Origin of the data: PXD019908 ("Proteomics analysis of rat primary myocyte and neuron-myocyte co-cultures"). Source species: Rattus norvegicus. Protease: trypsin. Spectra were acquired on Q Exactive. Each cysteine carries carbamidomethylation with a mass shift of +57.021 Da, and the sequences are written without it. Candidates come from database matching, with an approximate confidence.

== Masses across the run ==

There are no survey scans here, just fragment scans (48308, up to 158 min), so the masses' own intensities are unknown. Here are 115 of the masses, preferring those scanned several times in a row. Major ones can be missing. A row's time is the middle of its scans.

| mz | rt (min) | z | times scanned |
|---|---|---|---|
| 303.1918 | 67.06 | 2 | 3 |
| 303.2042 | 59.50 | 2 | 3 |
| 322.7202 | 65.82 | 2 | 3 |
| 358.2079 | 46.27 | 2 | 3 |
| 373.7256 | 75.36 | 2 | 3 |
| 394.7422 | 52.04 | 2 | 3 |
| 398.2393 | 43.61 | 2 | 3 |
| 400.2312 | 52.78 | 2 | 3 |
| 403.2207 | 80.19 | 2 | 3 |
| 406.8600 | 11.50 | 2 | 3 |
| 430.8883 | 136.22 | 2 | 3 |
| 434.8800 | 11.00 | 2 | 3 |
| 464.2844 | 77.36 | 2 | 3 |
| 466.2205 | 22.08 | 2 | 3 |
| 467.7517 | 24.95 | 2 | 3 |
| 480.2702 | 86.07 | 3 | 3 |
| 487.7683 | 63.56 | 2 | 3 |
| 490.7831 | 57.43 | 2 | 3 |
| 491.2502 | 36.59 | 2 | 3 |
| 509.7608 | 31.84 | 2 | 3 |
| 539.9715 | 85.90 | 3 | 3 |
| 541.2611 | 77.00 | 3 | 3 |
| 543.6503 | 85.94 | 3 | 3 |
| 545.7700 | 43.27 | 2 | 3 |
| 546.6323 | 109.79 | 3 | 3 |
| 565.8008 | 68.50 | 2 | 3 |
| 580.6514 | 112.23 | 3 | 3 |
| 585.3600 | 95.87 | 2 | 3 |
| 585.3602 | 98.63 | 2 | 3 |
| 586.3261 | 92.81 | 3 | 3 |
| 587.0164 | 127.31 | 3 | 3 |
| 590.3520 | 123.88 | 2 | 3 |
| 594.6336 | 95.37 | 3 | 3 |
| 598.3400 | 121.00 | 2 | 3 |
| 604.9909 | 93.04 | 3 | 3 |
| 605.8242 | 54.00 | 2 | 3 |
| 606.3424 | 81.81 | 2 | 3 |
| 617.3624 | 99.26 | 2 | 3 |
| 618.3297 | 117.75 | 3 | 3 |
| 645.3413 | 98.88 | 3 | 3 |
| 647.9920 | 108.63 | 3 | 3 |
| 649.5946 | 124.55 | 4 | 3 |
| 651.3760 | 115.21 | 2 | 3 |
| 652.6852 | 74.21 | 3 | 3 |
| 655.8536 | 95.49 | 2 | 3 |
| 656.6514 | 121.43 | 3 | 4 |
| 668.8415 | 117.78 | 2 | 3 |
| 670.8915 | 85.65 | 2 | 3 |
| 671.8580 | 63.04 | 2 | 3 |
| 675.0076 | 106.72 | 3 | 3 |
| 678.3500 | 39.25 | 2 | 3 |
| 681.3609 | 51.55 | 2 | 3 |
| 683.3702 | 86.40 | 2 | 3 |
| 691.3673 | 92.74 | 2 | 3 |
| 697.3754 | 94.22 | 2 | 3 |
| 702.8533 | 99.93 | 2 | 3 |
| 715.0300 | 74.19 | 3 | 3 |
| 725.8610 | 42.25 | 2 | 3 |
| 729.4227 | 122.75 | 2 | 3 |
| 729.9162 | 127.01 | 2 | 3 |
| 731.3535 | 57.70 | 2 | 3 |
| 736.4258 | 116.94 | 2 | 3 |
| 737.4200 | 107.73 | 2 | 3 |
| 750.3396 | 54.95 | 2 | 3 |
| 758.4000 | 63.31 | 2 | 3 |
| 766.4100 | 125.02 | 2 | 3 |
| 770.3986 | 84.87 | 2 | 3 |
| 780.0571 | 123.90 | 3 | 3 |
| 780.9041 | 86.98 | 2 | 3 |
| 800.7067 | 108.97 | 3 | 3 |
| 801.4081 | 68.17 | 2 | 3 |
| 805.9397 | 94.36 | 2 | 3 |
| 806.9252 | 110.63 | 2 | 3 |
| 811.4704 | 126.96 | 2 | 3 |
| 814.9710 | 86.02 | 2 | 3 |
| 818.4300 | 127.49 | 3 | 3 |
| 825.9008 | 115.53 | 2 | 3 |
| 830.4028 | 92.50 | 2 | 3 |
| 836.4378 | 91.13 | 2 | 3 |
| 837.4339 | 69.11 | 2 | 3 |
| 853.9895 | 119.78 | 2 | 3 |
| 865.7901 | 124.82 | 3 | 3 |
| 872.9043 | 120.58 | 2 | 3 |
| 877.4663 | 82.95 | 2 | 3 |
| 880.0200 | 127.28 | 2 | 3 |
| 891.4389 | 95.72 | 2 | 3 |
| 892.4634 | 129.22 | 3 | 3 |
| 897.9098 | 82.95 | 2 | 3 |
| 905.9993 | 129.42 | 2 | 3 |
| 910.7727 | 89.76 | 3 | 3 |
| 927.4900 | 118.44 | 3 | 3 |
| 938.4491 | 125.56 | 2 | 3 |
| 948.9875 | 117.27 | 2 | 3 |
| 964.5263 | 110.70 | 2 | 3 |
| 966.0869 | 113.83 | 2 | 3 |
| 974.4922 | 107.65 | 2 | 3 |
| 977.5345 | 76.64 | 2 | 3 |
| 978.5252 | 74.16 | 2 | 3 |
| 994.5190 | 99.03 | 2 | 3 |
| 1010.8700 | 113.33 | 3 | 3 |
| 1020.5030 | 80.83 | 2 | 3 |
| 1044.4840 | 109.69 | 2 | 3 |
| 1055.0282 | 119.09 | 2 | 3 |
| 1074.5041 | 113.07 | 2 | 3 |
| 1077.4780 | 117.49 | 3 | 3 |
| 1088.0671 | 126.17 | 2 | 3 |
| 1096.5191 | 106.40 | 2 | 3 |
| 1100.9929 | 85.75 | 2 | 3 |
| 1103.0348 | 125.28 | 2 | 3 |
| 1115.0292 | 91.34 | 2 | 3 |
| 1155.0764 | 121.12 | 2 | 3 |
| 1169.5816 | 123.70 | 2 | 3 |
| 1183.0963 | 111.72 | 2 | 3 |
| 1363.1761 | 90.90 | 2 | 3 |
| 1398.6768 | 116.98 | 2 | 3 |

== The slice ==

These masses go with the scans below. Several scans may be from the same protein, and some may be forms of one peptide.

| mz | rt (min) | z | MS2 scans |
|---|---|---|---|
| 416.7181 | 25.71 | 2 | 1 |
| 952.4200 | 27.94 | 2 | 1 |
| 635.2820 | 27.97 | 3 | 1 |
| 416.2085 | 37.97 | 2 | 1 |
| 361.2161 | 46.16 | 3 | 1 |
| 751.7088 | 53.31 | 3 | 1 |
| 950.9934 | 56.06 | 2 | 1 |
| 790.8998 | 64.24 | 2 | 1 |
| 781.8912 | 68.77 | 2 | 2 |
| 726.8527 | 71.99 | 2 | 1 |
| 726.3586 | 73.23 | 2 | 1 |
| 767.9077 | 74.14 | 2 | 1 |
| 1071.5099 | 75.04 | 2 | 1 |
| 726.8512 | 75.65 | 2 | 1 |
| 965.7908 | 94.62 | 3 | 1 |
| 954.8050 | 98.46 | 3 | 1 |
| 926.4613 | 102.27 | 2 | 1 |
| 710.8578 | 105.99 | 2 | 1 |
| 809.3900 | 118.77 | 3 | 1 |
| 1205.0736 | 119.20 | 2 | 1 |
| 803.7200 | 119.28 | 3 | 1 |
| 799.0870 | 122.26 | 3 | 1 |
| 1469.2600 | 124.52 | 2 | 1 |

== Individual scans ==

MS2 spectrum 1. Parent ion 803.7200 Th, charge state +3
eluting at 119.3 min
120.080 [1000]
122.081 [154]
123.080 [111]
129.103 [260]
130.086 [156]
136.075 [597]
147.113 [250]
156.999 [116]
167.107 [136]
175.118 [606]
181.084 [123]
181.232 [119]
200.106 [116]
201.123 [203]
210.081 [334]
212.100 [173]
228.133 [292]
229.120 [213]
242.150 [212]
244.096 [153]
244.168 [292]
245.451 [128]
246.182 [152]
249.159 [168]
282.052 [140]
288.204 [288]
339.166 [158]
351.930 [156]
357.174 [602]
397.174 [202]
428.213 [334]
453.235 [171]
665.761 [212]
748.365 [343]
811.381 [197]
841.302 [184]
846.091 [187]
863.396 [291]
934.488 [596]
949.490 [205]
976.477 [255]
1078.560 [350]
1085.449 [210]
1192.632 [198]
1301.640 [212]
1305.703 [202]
Likeliest peptide: DLQAICGLSCDELSSMVLELR (90%)
Peak annotations: 175.118 is y1, 357.174 is b3, 934.488 is y8, 428.213 is b4, 288.204 is y2, 229.120 is b2, 201.123 is a2, 339.166 is b3-H2O

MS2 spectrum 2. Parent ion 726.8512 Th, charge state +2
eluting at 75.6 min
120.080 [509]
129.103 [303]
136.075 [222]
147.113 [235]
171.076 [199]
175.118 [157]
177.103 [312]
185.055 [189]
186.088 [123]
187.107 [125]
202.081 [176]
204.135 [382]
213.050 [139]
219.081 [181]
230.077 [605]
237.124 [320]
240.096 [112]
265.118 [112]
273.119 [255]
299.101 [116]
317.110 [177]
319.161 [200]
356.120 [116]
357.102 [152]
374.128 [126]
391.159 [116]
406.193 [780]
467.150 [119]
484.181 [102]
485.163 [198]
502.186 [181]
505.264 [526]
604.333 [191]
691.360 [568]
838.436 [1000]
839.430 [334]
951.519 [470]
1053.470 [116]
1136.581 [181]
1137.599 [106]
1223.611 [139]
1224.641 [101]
Likeliest peptide: DNSGQIFSVVSN(deam)GK (99%)
Peak annotations: 838.436 is y8, 406.193 is y4, 230.077 is b2, 691.360 is y7, 505.264 is y5, 120.080 is immonium F, 951.519 is y9, 204.135 is y2, 129.103 is y1-H2O, 273.119 is internal SGQ, 147.113 is y1, 319.161 is y3, 485.163 is b5-NH3, 604.333 is y6, 502.186 is b5, 1136.581 is y11, 317.110 is b3, 202.081 is a2, 357.102 is b4-NH3, 213.050 is b2-NH3, 1223.611 is y12, 374.128 is b4, 187.107 is y2-NH3, 186.088 is internal GQ, 299.101 is b3-H2O, 356.120 is b4-H2O, 484.181 is b5-H2O

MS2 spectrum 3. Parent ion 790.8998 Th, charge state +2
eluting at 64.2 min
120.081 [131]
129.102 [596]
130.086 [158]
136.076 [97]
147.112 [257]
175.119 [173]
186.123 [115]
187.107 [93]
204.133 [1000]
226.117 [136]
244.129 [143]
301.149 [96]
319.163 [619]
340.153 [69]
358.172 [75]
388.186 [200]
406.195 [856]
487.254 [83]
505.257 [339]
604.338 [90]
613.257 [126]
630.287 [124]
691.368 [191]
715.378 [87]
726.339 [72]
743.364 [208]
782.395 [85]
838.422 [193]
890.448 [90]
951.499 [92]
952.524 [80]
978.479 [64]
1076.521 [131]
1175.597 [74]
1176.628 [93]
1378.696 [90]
Compared with scan 2, the neutral mass is about 128.10 Da heavier. Shared peaks include scan 2's y2, y3, y4, y5, y6, y7, y8 and y9. Shifted by that mass: that scan's b2 to 358.172 (b3 here), b5 to 630.287 (b6 here).
Likeliest peptide: KDNSGQIFSVVSN(deam)GK (99%)
Peak annotations: 204.133 is y2, 406.195 is y4, 319.163 is y3, 129.102 is y1-H2O, 505.257 is y5, 147.112 is y1, 743.364 is b7, 388.186 is y4-H2O, 838.422 is y8, 691.368 is y7, 130.086 is y1-NH3, 244.129 is b2, 226.117 is b2-H2O, 1076.521 is b10, 120.081 is immonium F, 613.257 is b6-NH3, 630.287 is b6, 186.123 is y2-H2O, 301.149 is y3-H2O, 187.107 is y2-NH3, 951.499 is y9, 604.338 is y6, 890.448 is b8, 782.395 is precursor-NH3++, 487.254 is y5-H2O, 358.172 is b3, 1175.597 is b11, 726.339 is b7-NH3

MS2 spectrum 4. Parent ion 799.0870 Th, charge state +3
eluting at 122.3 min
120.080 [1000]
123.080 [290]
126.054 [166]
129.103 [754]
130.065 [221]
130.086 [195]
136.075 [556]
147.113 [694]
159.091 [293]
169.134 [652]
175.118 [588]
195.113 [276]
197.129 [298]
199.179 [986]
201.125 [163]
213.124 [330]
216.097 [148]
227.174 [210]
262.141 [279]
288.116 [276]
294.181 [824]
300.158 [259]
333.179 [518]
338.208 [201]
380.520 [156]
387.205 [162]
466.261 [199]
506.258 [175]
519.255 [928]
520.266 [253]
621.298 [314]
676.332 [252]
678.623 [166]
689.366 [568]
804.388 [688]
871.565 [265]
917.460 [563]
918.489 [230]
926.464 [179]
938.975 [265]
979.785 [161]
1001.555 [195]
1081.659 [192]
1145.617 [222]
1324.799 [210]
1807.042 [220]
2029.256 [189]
Likeliest peptide: LIPPVPDDKFQDLLDAVWADK (90%)
Peak annotations: 120.080 is immonium F, 199.179 is a2, 519.255 is y4, 294.181 is internal PPV, 129.103 is y1-H2O, 147.113 is y1, 804.388 is y7, 169.134 is internal PV-CO, 689.366 is y6, 917.460 is y8, 333.179 is y3, 197.129 is internal PV, 159.091 is immonium W, 262.141 is y2, 195.113 is internal PP, 227.174 is b2, 130.086 is y1-NH3, 506.258 is internal PPVPD

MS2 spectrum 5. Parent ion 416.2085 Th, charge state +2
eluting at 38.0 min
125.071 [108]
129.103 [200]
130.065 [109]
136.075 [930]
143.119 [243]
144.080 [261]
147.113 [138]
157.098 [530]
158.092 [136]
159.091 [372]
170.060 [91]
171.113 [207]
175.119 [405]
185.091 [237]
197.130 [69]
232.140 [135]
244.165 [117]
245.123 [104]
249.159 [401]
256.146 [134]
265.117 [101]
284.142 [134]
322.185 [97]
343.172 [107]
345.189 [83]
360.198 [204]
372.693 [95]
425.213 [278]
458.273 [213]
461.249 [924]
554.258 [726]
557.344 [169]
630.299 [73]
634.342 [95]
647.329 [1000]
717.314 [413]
Likeliest peptide: SPWTQGR (99%)
Peak annotations: 647.329 is y5, 461.249 is y4, 157.098 is a2, 175.119 is y1, 159.091 is immonium W, 185.091 is b2, 360.198 is y3, 158.092 is y1-NH3, 232.140 is y2, 343.172 is a3, 372.693 is y6++, 630.299 is y5-NH3

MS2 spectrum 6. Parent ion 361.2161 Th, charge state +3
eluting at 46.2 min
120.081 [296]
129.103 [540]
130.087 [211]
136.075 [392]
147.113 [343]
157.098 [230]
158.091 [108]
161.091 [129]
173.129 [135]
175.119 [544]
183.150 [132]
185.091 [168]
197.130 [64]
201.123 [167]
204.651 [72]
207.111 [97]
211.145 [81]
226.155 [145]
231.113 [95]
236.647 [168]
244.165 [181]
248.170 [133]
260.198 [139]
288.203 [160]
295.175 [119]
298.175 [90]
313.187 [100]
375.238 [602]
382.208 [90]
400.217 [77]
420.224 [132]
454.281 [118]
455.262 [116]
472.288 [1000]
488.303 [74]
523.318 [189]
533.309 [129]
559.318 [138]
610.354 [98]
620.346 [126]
Likeliest peptide: SPKPLSPSLR (99%)
Peak annotations: 472.288 is y4, 375.238 is y3, 175.119 is y1, 157.098 is b3++, 523.318 is b5, 236.647 is y4++, 185.091 is b2, 201.123 is internal LS, 288.203 is y2, 226.155 is internal PK, 559.318 is y5, 173.129 is internal LS-CO, 183.150 is internal PL-CO, 295.175 is b3-H2O, 454.281 is y4-H2O, 455.262 is y4-NH3, 158.091 is y1-NH3, 313.187 is b3, 610.354 is b6, 298.175 is internal PLS, 211.145 is internal PL

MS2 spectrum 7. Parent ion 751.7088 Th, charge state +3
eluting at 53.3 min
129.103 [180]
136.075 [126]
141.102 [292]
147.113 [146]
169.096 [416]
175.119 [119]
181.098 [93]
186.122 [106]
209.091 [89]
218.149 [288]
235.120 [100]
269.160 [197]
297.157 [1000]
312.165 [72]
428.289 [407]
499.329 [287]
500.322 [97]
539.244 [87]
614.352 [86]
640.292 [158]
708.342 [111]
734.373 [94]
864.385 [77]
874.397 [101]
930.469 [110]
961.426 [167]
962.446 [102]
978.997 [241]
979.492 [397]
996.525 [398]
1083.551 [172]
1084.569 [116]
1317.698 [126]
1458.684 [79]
Likeliest peptide: PAQPPSAGETPHSPGVEDAPIAK (99%)
Peak annotations: 297.157 is b3, 169.096 is b2, 428.289 is y4, 996.525 is y10, 979.492 is y10-NH3, 141.102 is a2, 218.149 is y2, 499.329 is y5, 978.997 is y20++, 269.160 is a3, 129.103 is y1-H2O, 1083.551 is y11, 147.113 is y1, 1317.698 is y13, 930.469 is y19++, 235.120 is internal PH, 539.244 is internal PPSAGE, 614.352 is y6

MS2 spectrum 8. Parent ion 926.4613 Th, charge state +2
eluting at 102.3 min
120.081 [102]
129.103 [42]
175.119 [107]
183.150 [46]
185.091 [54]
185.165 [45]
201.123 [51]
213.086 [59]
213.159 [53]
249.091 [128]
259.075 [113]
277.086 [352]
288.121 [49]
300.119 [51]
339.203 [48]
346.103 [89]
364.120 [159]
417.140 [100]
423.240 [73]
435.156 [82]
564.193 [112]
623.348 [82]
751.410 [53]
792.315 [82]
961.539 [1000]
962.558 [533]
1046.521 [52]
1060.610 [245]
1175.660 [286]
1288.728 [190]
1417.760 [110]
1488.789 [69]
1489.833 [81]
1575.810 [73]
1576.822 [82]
Likeliest peptide: M(ox)ESAELDVPIQSIFTR (99%)
Peak annotations: 961.539 is y8, 277.086 is b2, 1175.660 is y10, 1060.610 is y9, 1288.728 is y11, 364.120 is b3, 249.091 is a2, 259.075 is b2-H2O, 564.193 is b5, 1417.760 is y12, 175.119 is y1, 120.081 is immonium F, 417.140 is b4-H2O, 346.103 is b3-H2O, 623.348 is y5, 1576.822 is y14 M+1, 435.156 is b4, 792.315 is b7, 423.240 is y3, 1575.810 is y14, 1488.789 is y13, 213.086 is b2-CH4SO, 751.410 is y6, 201.123 is internal SI, 300.119 is b3-CH4SO, 288.121 is internal ESA, 339.203 is internal PIQ

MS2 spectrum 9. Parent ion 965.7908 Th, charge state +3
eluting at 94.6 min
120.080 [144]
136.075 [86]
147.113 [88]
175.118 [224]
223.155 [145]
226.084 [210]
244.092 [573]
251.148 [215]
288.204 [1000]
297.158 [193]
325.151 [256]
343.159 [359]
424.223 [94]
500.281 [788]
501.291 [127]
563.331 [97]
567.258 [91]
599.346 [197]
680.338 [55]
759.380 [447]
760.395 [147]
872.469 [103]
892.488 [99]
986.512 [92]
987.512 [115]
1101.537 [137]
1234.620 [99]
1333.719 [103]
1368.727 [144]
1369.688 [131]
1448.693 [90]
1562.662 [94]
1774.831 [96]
Likeliest peptide: ENVVTEQAHILVDCGEDNLCVPDLR (99%)
Peak annotations: 288.204 is y2, 500.281 is y4, 244.092 is b2, 759.380 is y6, 343.159 is b3, 325.151 is b3-H2O, 175.118 is y1, 251.148 is internal HI, 226.084 is b2-H2O, 599.346 is y5, 223.155 is internal HI-CO, 1101.537 is y9, 872.469 is y7, 1333.719 is b12, 1234.620 is b11, 1774.831 is y15, 1562.662 is y13, 424.223 is b4-H2O, 986.512 is y8

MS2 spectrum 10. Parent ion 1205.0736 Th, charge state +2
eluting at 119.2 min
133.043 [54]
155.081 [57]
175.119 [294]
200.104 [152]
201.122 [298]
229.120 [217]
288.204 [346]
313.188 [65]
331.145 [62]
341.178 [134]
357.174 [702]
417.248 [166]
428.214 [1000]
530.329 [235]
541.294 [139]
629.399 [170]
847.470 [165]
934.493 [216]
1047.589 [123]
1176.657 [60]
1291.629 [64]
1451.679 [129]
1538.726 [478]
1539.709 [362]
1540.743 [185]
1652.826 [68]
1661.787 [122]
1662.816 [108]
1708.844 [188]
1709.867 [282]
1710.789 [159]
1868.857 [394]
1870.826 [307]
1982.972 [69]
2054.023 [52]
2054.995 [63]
Same neutral mass as scan 1, at another charge and at about the same time. Shared peaks include scan 1's b2, b3, b4, y1, y2 and y8.
Likeliest peptide: DLQAICGLSCDELSSMVLELR (99%)
Peak annotations: 428.214 is b4, 357.174 is b3, 1538.726 is y13, 1868.857 is y16, 288.204 is y2, 201.122 is a2, 175.119 is y1, 530.329 is y4, 229.120 is b2, 934.493 is y8, 1708.844 is y15, 629.399 is y5, 417.248 is y3, 847.470 is y7, 200.104 is internal QA, 541.294 is b5, 1451.679 is y12, 1047.589 is y9, 313.188 is internal LQA, 331.145 is internal ICG, 133.043 is immonium C(cam)

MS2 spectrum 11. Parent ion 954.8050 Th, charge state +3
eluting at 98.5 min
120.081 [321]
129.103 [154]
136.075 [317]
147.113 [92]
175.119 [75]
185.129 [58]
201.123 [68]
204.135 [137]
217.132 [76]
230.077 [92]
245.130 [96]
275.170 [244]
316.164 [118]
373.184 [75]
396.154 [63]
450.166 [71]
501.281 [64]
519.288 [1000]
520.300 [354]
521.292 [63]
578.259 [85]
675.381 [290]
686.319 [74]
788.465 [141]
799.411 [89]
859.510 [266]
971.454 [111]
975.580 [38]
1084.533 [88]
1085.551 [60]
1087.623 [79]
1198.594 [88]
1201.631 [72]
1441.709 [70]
Likeliest peptide: FGSSVAHLGDLNQDGYNDIAIGVPFAGK (90%)
Peak annotations: 519.288 is y5, 120.081 is immonium F, 136.075 is immonium Y, 675.381 is y7, 859.510 is y9, 275.170 is y3, 129.103 is y1-H2O, 788.465 is y8, 204.135 is y2, 316.164 is internal PFA, 971.454 is b10, 245.130 is internal PF, 230.077 is internal ND, 147.113 is y1, 799.411 is b8, 1084.533 is b11, 1198.594 is b12, 1087.623 is y11, 217.132 is internal PF-CO, 373.184 is internal PFAG, 686.319 is b7, 185.129 is internal IA

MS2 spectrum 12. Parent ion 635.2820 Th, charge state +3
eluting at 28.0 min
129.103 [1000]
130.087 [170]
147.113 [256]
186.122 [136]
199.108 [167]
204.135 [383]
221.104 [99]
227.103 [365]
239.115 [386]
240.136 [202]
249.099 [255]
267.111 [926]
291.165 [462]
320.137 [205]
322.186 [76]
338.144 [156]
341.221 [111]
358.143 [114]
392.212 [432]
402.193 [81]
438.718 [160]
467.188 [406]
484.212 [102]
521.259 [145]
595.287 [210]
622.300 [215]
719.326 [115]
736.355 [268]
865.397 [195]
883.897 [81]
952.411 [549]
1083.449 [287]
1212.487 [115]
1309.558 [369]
Likeliest peptide: HEAEKPEMSENTETSGK (99%)
Peak annotations: 129.103 is y1-H2O, 267.111 is b2, 952.411 is b8, 291.165 is y3, 392.212 is y4, 467.188 is b4, 239.115 is a2, 204.135 is y2, 1309.558 is y12, 227.103 is internal PE, 1083.449 is y10, 736.355 is y7, 147.113 is y1, 249.099 is b2-H2O, 622.300 is y6, 595.287 is b5, 320.137 is b3-H2O, 865.397 is y8, 130.087 is y1-NH3, 199.108 is internal PE-CO, 338.144 is b3, 521.259 is y5, 186.122 is y2-H2O, 719.326 is y13++, 1212.487 is y11, 358.143 is internal PEM, 402.193 is b7-H2O++, 883.897 is y16++

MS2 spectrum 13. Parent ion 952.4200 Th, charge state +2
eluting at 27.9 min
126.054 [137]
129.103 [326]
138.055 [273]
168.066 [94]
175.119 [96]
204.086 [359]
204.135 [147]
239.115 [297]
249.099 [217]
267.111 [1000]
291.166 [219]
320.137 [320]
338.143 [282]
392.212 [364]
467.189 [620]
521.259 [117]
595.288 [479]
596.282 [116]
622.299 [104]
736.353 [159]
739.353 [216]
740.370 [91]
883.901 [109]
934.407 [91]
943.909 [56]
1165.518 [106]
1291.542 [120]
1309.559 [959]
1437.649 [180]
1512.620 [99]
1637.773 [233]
The same neutral mass as scan 12, in a different charge state and at about the same time. Shared peaks include scan 12's y2, y3, y4, y5, y6, y7, y12 and y16++.
Likeliest peptide: HEAEKPEMSENTETSGK (99%)
Peak annotations: 267.111 is b2, 1309.559 is y12, 467.189 is b4, 595.288 is b5, 392.212 is y4, 129.103 is y1-H2O, 320.137 is b3-H2O, 239.115 is a2, 338.143 is b3, 291.166 is y3, 249.099 is b2-H2O, 1437.649 is y13, 736.353 is y7, 204.135 is y2, 1291.542 is y12-H2O, 521.259 is y5, 883.901 is y16++, 622.299 is y6, 1512.620 is b13, 934.407 is b8-H2O, 943.909 is precursor-NH3++

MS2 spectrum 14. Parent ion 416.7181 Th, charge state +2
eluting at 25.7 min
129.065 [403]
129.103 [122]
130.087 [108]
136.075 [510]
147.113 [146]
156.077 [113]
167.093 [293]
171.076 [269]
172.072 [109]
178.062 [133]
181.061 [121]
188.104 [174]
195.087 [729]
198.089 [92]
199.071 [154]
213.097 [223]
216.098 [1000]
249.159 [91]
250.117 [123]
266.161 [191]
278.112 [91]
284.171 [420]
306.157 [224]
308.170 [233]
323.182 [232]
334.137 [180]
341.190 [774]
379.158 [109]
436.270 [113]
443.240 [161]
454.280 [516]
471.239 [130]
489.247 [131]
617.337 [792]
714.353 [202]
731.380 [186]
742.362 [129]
Likeliest peptide: TNYIGHK (99%)
Peak annotations: 216.098 is b2, 617.337 is y5, 341.190 is y3, 195.087 is internal GH, 454.280 is y4, 136.075 is immonium Y, 284.171 is y2, 167.093 is internal GH-CO, 308.170 is internal IGH, 323.182 is y3-H2O, 714.353 is y6-NH3, 266.161 is y2-H2O, 731.380 is y6, 188.104 is a2, 199.071 is b2-NH3, 147.113 is y1, 250.117 is internal NY-CO, 129.103 is y1-H2O, 379.158 is b3, 130.087 is y1-NH3, 198.089 is b2-H2O, 278.112 is internal NY

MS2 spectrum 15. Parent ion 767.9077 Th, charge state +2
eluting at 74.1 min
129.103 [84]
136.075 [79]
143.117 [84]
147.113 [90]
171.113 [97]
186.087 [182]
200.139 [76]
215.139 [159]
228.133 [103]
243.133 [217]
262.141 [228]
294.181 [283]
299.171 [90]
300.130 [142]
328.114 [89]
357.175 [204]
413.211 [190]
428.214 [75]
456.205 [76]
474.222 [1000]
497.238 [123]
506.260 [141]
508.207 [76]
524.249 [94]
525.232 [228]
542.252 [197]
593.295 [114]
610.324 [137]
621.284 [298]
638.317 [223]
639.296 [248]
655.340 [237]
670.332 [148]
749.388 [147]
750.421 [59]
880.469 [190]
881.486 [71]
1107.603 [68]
Likeliest peptide: IENANLIPPVPDDK (99%)
Peak annotations: 474.222 is y4, 621.284 is internal PPVPDD, 294.181 is internal PPV, 655.340 is b6, 262.141 is y2, 525.232 is b5-NH3, 638.317 is b6-NH3, 243.133 is b2, 357.175 is b3, 542.252 is b5, 413.211 is internal NANL, 880.469 is y8, 186.087 is internal NA, 215.139 is a2, 670.332 is y6, 749.388 is y7-H2O, 300.130 is internal NAN, 506.260 is internal PPVPD, 228.133 is internal NL, 524.249 is b5-H2O, 299.171 is internal ANL, 147.113 is y1, 328.114 is internal PDD, 129.103 is y1-H2O, 200.139 is internal NL-CO, 456.205 is y4-H2O, 428.214 is b4, 1107.603 is y10, 750.421 is b7-H2O

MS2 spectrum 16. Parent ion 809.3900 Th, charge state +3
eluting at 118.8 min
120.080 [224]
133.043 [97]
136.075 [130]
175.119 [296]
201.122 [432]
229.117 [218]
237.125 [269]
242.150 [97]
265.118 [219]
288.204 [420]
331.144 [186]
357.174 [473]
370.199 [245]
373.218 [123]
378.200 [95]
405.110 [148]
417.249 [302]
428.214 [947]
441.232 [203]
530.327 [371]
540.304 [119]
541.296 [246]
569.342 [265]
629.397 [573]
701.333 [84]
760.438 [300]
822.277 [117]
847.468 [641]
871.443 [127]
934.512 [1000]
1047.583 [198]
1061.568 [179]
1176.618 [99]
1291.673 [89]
Likeliest peptide: DLQAICGLSCDELSSM(ox)VLELR at M+1 (99%)
Peak annotations: 428.214 is b4, 629.397 is y5, 357.174 is b3, 201.122 is a2, 288.204 is y2, 530.327 is y4, 417.249 is y3, 175.119 is y1, 541.296 is b5, 229.117 is b2, 331.144 is internal ICG, 405.110 is internal CDE, 871.443 is b8, 133.043 is immonium C(cam), 242.150 is internal LQ, 701.333 is b6

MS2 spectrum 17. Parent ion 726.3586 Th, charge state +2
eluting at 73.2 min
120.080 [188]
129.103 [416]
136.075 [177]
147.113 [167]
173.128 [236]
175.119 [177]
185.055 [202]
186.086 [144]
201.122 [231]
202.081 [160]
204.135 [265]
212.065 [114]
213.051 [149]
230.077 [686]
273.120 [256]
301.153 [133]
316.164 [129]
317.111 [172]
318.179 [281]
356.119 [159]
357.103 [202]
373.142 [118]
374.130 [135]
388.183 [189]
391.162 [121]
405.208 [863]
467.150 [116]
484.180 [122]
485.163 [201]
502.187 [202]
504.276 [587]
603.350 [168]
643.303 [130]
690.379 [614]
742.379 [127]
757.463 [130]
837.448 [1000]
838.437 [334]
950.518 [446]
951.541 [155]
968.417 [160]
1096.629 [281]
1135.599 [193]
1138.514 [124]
Against scan 2, this peptide measures about 0.99 Da lighter. Recurring here: scan 2's b2, b3, b4, b5, y1 and y2. Moved by the same mass: scan 2's y3 to 318.179, y4 to 405.208, y5 to 504.276, y6 to 603.350, y7 to 690.379.
Likeliest peptide: DNSGQIFSVVSNGK (99%)
Peak annotations: 837.448 is y8, 405.208 is y4, 230.077 is b2, 690.379 is y7, 504.276 is y5, 950.518 is y9, 129.103 is y1-H2O, 318.179 is y3, 204.135 is y2, 273.120 is internal SGQ, 502.187 is b5, 357.103 is b4-NH3, 485.163 is b5-NH3, 1135.599 is y11, 388.183 is y4-NH3, 120.080 is immonium F, 317.111 is b3, 603.350 is y6, 147.113 is y1, 202.081 is a2, 356.119 is b4-H2O, 213.051 is b2-NH3, 186.086 is internal GQ, 374.130 is b4, 301.153 is y3-NH3, 484.180 is b5-H2O, 212.065 is b2-H2O

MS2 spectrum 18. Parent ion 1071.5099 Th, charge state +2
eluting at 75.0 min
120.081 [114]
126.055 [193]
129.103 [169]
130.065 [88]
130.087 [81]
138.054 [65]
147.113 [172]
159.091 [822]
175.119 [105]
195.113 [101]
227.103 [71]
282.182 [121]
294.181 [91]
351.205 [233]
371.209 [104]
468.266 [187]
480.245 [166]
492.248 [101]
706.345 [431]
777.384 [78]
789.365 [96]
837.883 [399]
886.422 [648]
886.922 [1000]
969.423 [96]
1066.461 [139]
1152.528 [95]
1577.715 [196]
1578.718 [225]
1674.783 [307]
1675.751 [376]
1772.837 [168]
Likeliest peptide: IAWPPPAEQGSSGSAPEEGFK (99%)
Peak annotations: 886.922 is y18++ M+1, 159.091 is immonium W, 886.422 is y18++, 706.345 is y6, 837.883 is y17++, 1674.783 is y17, 351.205 is y3, 1578.718 is y16 M+1, 1577.715 is y16, 468.266 is b4, 147.113 is y1, 129.103 is y1-H2O, 480.245 is y4, 120.081 is immonium F, 371.209 is b3, 492.248 is internal PPPAE, 195.113 is internal PP, 789.365 is y16++, 1152.528 is y12, 294.181 is y2, 130.087 is y1-NH3, 777.384 is y7, 227.103 is internal PE

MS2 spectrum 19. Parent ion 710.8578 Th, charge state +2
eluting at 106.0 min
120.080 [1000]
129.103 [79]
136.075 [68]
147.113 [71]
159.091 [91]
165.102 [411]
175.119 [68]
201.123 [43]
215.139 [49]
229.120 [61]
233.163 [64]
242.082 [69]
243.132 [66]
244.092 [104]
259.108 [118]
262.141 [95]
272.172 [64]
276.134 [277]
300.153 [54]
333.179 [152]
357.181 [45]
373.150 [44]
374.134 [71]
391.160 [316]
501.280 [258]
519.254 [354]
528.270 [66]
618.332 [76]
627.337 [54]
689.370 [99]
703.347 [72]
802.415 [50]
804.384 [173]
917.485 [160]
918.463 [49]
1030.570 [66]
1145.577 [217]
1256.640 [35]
Against scan 4, the neutral mass is about 974.54 Da lighter. Recurring here: scan 4's y1, y2, y3, y4, y6 and y7.
Likeliest peptide: FQDLLDAVWADK (99%)
Peak annotations: 120.080 is immonium F, 519.254 is y4, 391.160 is b3, 276.134 is b2, 1145.577 is y10, 804.384 is y7, 917.485 is y8, 333.179 is y3, 259.108 is b2-NH3, 244.092 is internal QD, 689.370 is y6, 262.141 is y2, 159.091 is immonium W, 129.103 is y1-H2O, 618.332 is y5, 147.113 is y1, 374.134 is b3-NH3, 1030.570 is y9, 229.120 is internal DL, 357.181 is internal QDL, 373.150 is b3-H2O, 201.123 is internal DL-CO, 1256.640 is y11-NH3

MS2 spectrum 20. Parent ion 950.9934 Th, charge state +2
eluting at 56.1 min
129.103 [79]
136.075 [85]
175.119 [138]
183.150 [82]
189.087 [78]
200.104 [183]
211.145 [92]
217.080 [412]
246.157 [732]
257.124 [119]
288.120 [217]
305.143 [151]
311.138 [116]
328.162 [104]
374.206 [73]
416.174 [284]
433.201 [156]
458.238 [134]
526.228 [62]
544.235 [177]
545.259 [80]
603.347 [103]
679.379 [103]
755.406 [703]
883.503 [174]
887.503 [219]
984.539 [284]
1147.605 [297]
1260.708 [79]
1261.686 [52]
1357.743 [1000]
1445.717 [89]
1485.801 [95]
Likeliest peptide: SEAQQPIYTKPLSPDAR (99%)
Peak annotations: 1357.743 is y12, 246.157 is y2, 755.406 is y7, 217.080 is b2, 1147.605 is y10, 416.174 is b4, 984.539 is y9, 288.120 is b3, 200.104 is internal AQ, 544.235 is b5, 883.503 is y8, 175.119 is y1, 458.238 is y4, 257.124 is internal QQ, 328.162 is internal AQQ, 679.379 is y12++, 603.347 is internal PIYTK, 1485.801 is y13, 211.145 is internal PI, 136.075 is immonium Y, 183.150 is internal PI-CO, 545.259 is y5, 1260.708 is y11, 189.087 is a2, 374.206 is internal PIY, 526.228 is b5-H2O

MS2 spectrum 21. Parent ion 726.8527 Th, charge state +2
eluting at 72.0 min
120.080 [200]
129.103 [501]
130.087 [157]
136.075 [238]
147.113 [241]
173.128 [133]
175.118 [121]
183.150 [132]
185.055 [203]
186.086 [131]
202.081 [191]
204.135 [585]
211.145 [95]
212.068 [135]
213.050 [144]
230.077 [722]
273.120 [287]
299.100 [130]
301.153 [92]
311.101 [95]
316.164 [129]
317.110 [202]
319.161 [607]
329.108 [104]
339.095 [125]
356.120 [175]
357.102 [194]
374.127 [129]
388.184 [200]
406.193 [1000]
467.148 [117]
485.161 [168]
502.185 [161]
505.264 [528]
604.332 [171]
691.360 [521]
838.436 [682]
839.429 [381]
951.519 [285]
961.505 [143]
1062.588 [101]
The same precursor as scan 2, but 4 min earlier. Recurring here: that scan's y2, y3, y4, y5, y6, y7, y8 and y9.
Likeliest peptide: DNSGQIFSVVSN(deam)GK (99%)
Peak annotations: 406.193 is y4, 230.077 is b2, 838.436 is y8, 319.161 is y3, 204.135 is y2, 505.264 is y5, 691.360 is y7, 129.103 is y1-H2O, 273.120 is internal SGQ, 951.519 is y9, 147.113 is y1, 317.110 is b3, 388.184 is y4-H2O, 120.080 is immonium F, 357.102 is b4-NH3, 202.081 is a2, 356.120 is b4-H2O, 604.332 is y6, 485.161 is b5-NH3, 502.185 is b5, 130.087 is y1-NH3, 213.050 is b2-NH3, 212.068 is b2-H2O, 186.086 is internal GQ, 299.100 is b3-H2O, 374.127 is b4, 301.153 is y3-H2O

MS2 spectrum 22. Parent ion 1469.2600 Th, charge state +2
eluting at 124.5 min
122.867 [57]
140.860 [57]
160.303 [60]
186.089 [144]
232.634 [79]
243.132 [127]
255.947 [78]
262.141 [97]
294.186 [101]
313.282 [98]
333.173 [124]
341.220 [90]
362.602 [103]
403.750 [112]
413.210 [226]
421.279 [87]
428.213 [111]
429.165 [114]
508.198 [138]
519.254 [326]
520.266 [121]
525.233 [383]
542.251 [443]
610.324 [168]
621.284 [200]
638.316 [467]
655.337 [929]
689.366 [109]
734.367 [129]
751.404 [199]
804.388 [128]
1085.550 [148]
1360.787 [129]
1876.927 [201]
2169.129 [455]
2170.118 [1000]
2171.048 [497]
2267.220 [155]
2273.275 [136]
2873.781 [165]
Likeliest peptide: IENANLIPPVPDDKFQDLLDAVWADK at M+1 (80%) / IENANLIPPVPDDKFQ(deam)DLLDAVWADK (10%)
Peak annotations, taking the likeliest candidate: 2170.118 is y19 M+1, 655.337 is b6, 638.316 is b6-NH3, 2169.129 is y19, 542.251 is b5, 525.233 is b5-NH3, 519.254 is y4, 413.210 is internal NANL, 621.284 is internal PPVPDD, 751.404 is b7-NH3, 186.089 is internal NA, 804.388 is y7, 243.132 is b2, 333.173 is y3, 428.213 is b4, 689.366 is y6, 262.141 is y2, 341.220 is internal NLI, 421.279 is internal LIPP

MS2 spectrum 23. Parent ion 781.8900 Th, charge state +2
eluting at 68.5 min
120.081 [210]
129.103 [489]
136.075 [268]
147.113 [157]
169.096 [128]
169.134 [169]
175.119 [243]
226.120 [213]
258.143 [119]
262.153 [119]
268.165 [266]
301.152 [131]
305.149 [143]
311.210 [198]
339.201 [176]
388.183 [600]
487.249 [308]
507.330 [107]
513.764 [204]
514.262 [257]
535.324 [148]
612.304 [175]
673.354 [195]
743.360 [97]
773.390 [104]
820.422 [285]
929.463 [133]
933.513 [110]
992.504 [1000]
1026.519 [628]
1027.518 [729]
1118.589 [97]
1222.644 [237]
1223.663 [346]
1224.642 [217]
Against scan 3, this peptide measures about 18.02 Da lighter. Recurring here: scan 3's b7 and y1. Moved by the same mass: scan 3's y4 to 388.183, y5 to 487.249, y7 to 673.354, y8 to 820.422.
Likeliest peptide: KDNSGQIFSVVSN(-nh3)GK (70%)
Peak annotations: 388.183 is y4, 129.103 is y1-H2O, 487.249 is y5, 820.422 is y8, 226.120 is b2-H2O, 120.081 is immonium F, 673.354 is y7, 147.113 is y1, 301.152 is y3, 933.513 is y9, 773.390 is precursor-NH3++, 743.360 is b7, 1118.589 is y11

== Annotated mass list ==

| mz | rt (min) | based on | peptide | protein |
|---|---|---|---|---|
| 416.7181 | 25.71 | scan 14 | TNYIGHK | Thbs1 |
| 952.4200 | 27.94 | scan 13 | HEAEKPEMSENTETSGK | Lima1 |
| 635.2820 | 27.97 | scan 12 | HEAEKPEMSENTETSGK | Lima1 |
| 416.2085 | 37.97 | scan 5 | SPWTQGR | Lima1 |
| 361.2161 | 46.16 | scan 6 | SPKPLSPSLR | Lima1 |
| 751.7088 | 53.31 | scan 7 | PAQPPSAGETPHSPGVEDAPIAK | Lima1 |
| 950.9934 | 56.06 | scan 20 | SEAQQPIYTKPLSPDAR | Lima1 |
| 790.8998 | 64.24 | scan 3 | KDNSGQIFSVVSN(deam)GK | Thbs1 |
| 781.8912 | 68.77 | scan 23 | KDNSGQIFSVVSN(-nh3)GK (uncertain) | Thbs1, if the peptide is right |
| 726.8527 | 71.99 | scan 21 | DNSGQIFSVVSN(deam)GK | Thbs1 |
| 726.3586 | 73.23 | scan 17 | DNSGQIFSVVSNGK | Thbs1 |
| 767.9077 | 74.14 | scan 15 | IENANLIPPVPDDK | Thbs1 |
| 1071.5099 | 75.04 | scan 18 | IAWPPPAEQGSSGSAPEEGFK | Lima1 |
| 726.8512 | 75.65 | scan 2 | DNSGQIFSVVSN(deam)GK | Thbs1 |
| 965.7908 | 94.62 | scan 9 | ENVVTEQAHILVDCGEDNLCVPDLR | Itga8 |
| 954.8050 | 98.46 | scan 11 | FGSSVAHLGDLNQDGYNDIAIGVPFAGK | Itga8 |
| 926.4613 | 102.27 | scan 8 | M(ox)ESAELDVPIQSIFTR | Thbs1 |
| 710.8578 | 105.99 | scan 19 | FQDLLDAVWADK | Thbs1 |
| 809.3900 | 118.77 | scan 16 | DLQAICGLSCDELSSM(ox)VLELR at M+1 | Thbs1 |
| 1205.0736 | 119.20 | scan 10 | DLQAICGLSCDELSSMVLELR | Thbs1 |
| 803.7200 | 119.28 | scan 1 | DLQAICGLSCDELSSMVLELR | Thbs1 |
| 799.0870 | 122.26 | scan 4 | LIPPVPDDKFQDLLDAVWADK | Thbs1 |
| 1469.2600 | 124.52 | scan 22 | IENANLIPPVPDDKFQDLLDAVWADK at M+1 (uncertain) | Thbs1 |

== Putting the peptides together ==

- Scans 1, 2, 3, 4, 8, 10, 14, 15, 16, 17, 19, 21 and 22: 9 peptides of Thrombospondin-1 (Thbs1, A0A0G2JV24). These scans cover residues 61-86, 110-124, 174-189, 257-263 and 266-286 of its 1171 residues. Scan 23 may belong here too.
- Scans 5, 6, 7, 12, 13, 18 and 20: 6 peptides of LIM domain and actin-binding protein 1 (Lima1, F1LR10). These scans cover residues 170-186, 211-217, 348-364, 476-498, 529-549 and 603-612 of its 755 residues.
- Scans 9 and 11: 2 peptides of Integrin alpha-8 (Itga8, F7F1E3). These scans cover residues 385-412 and 651-675 of its 1086 residues.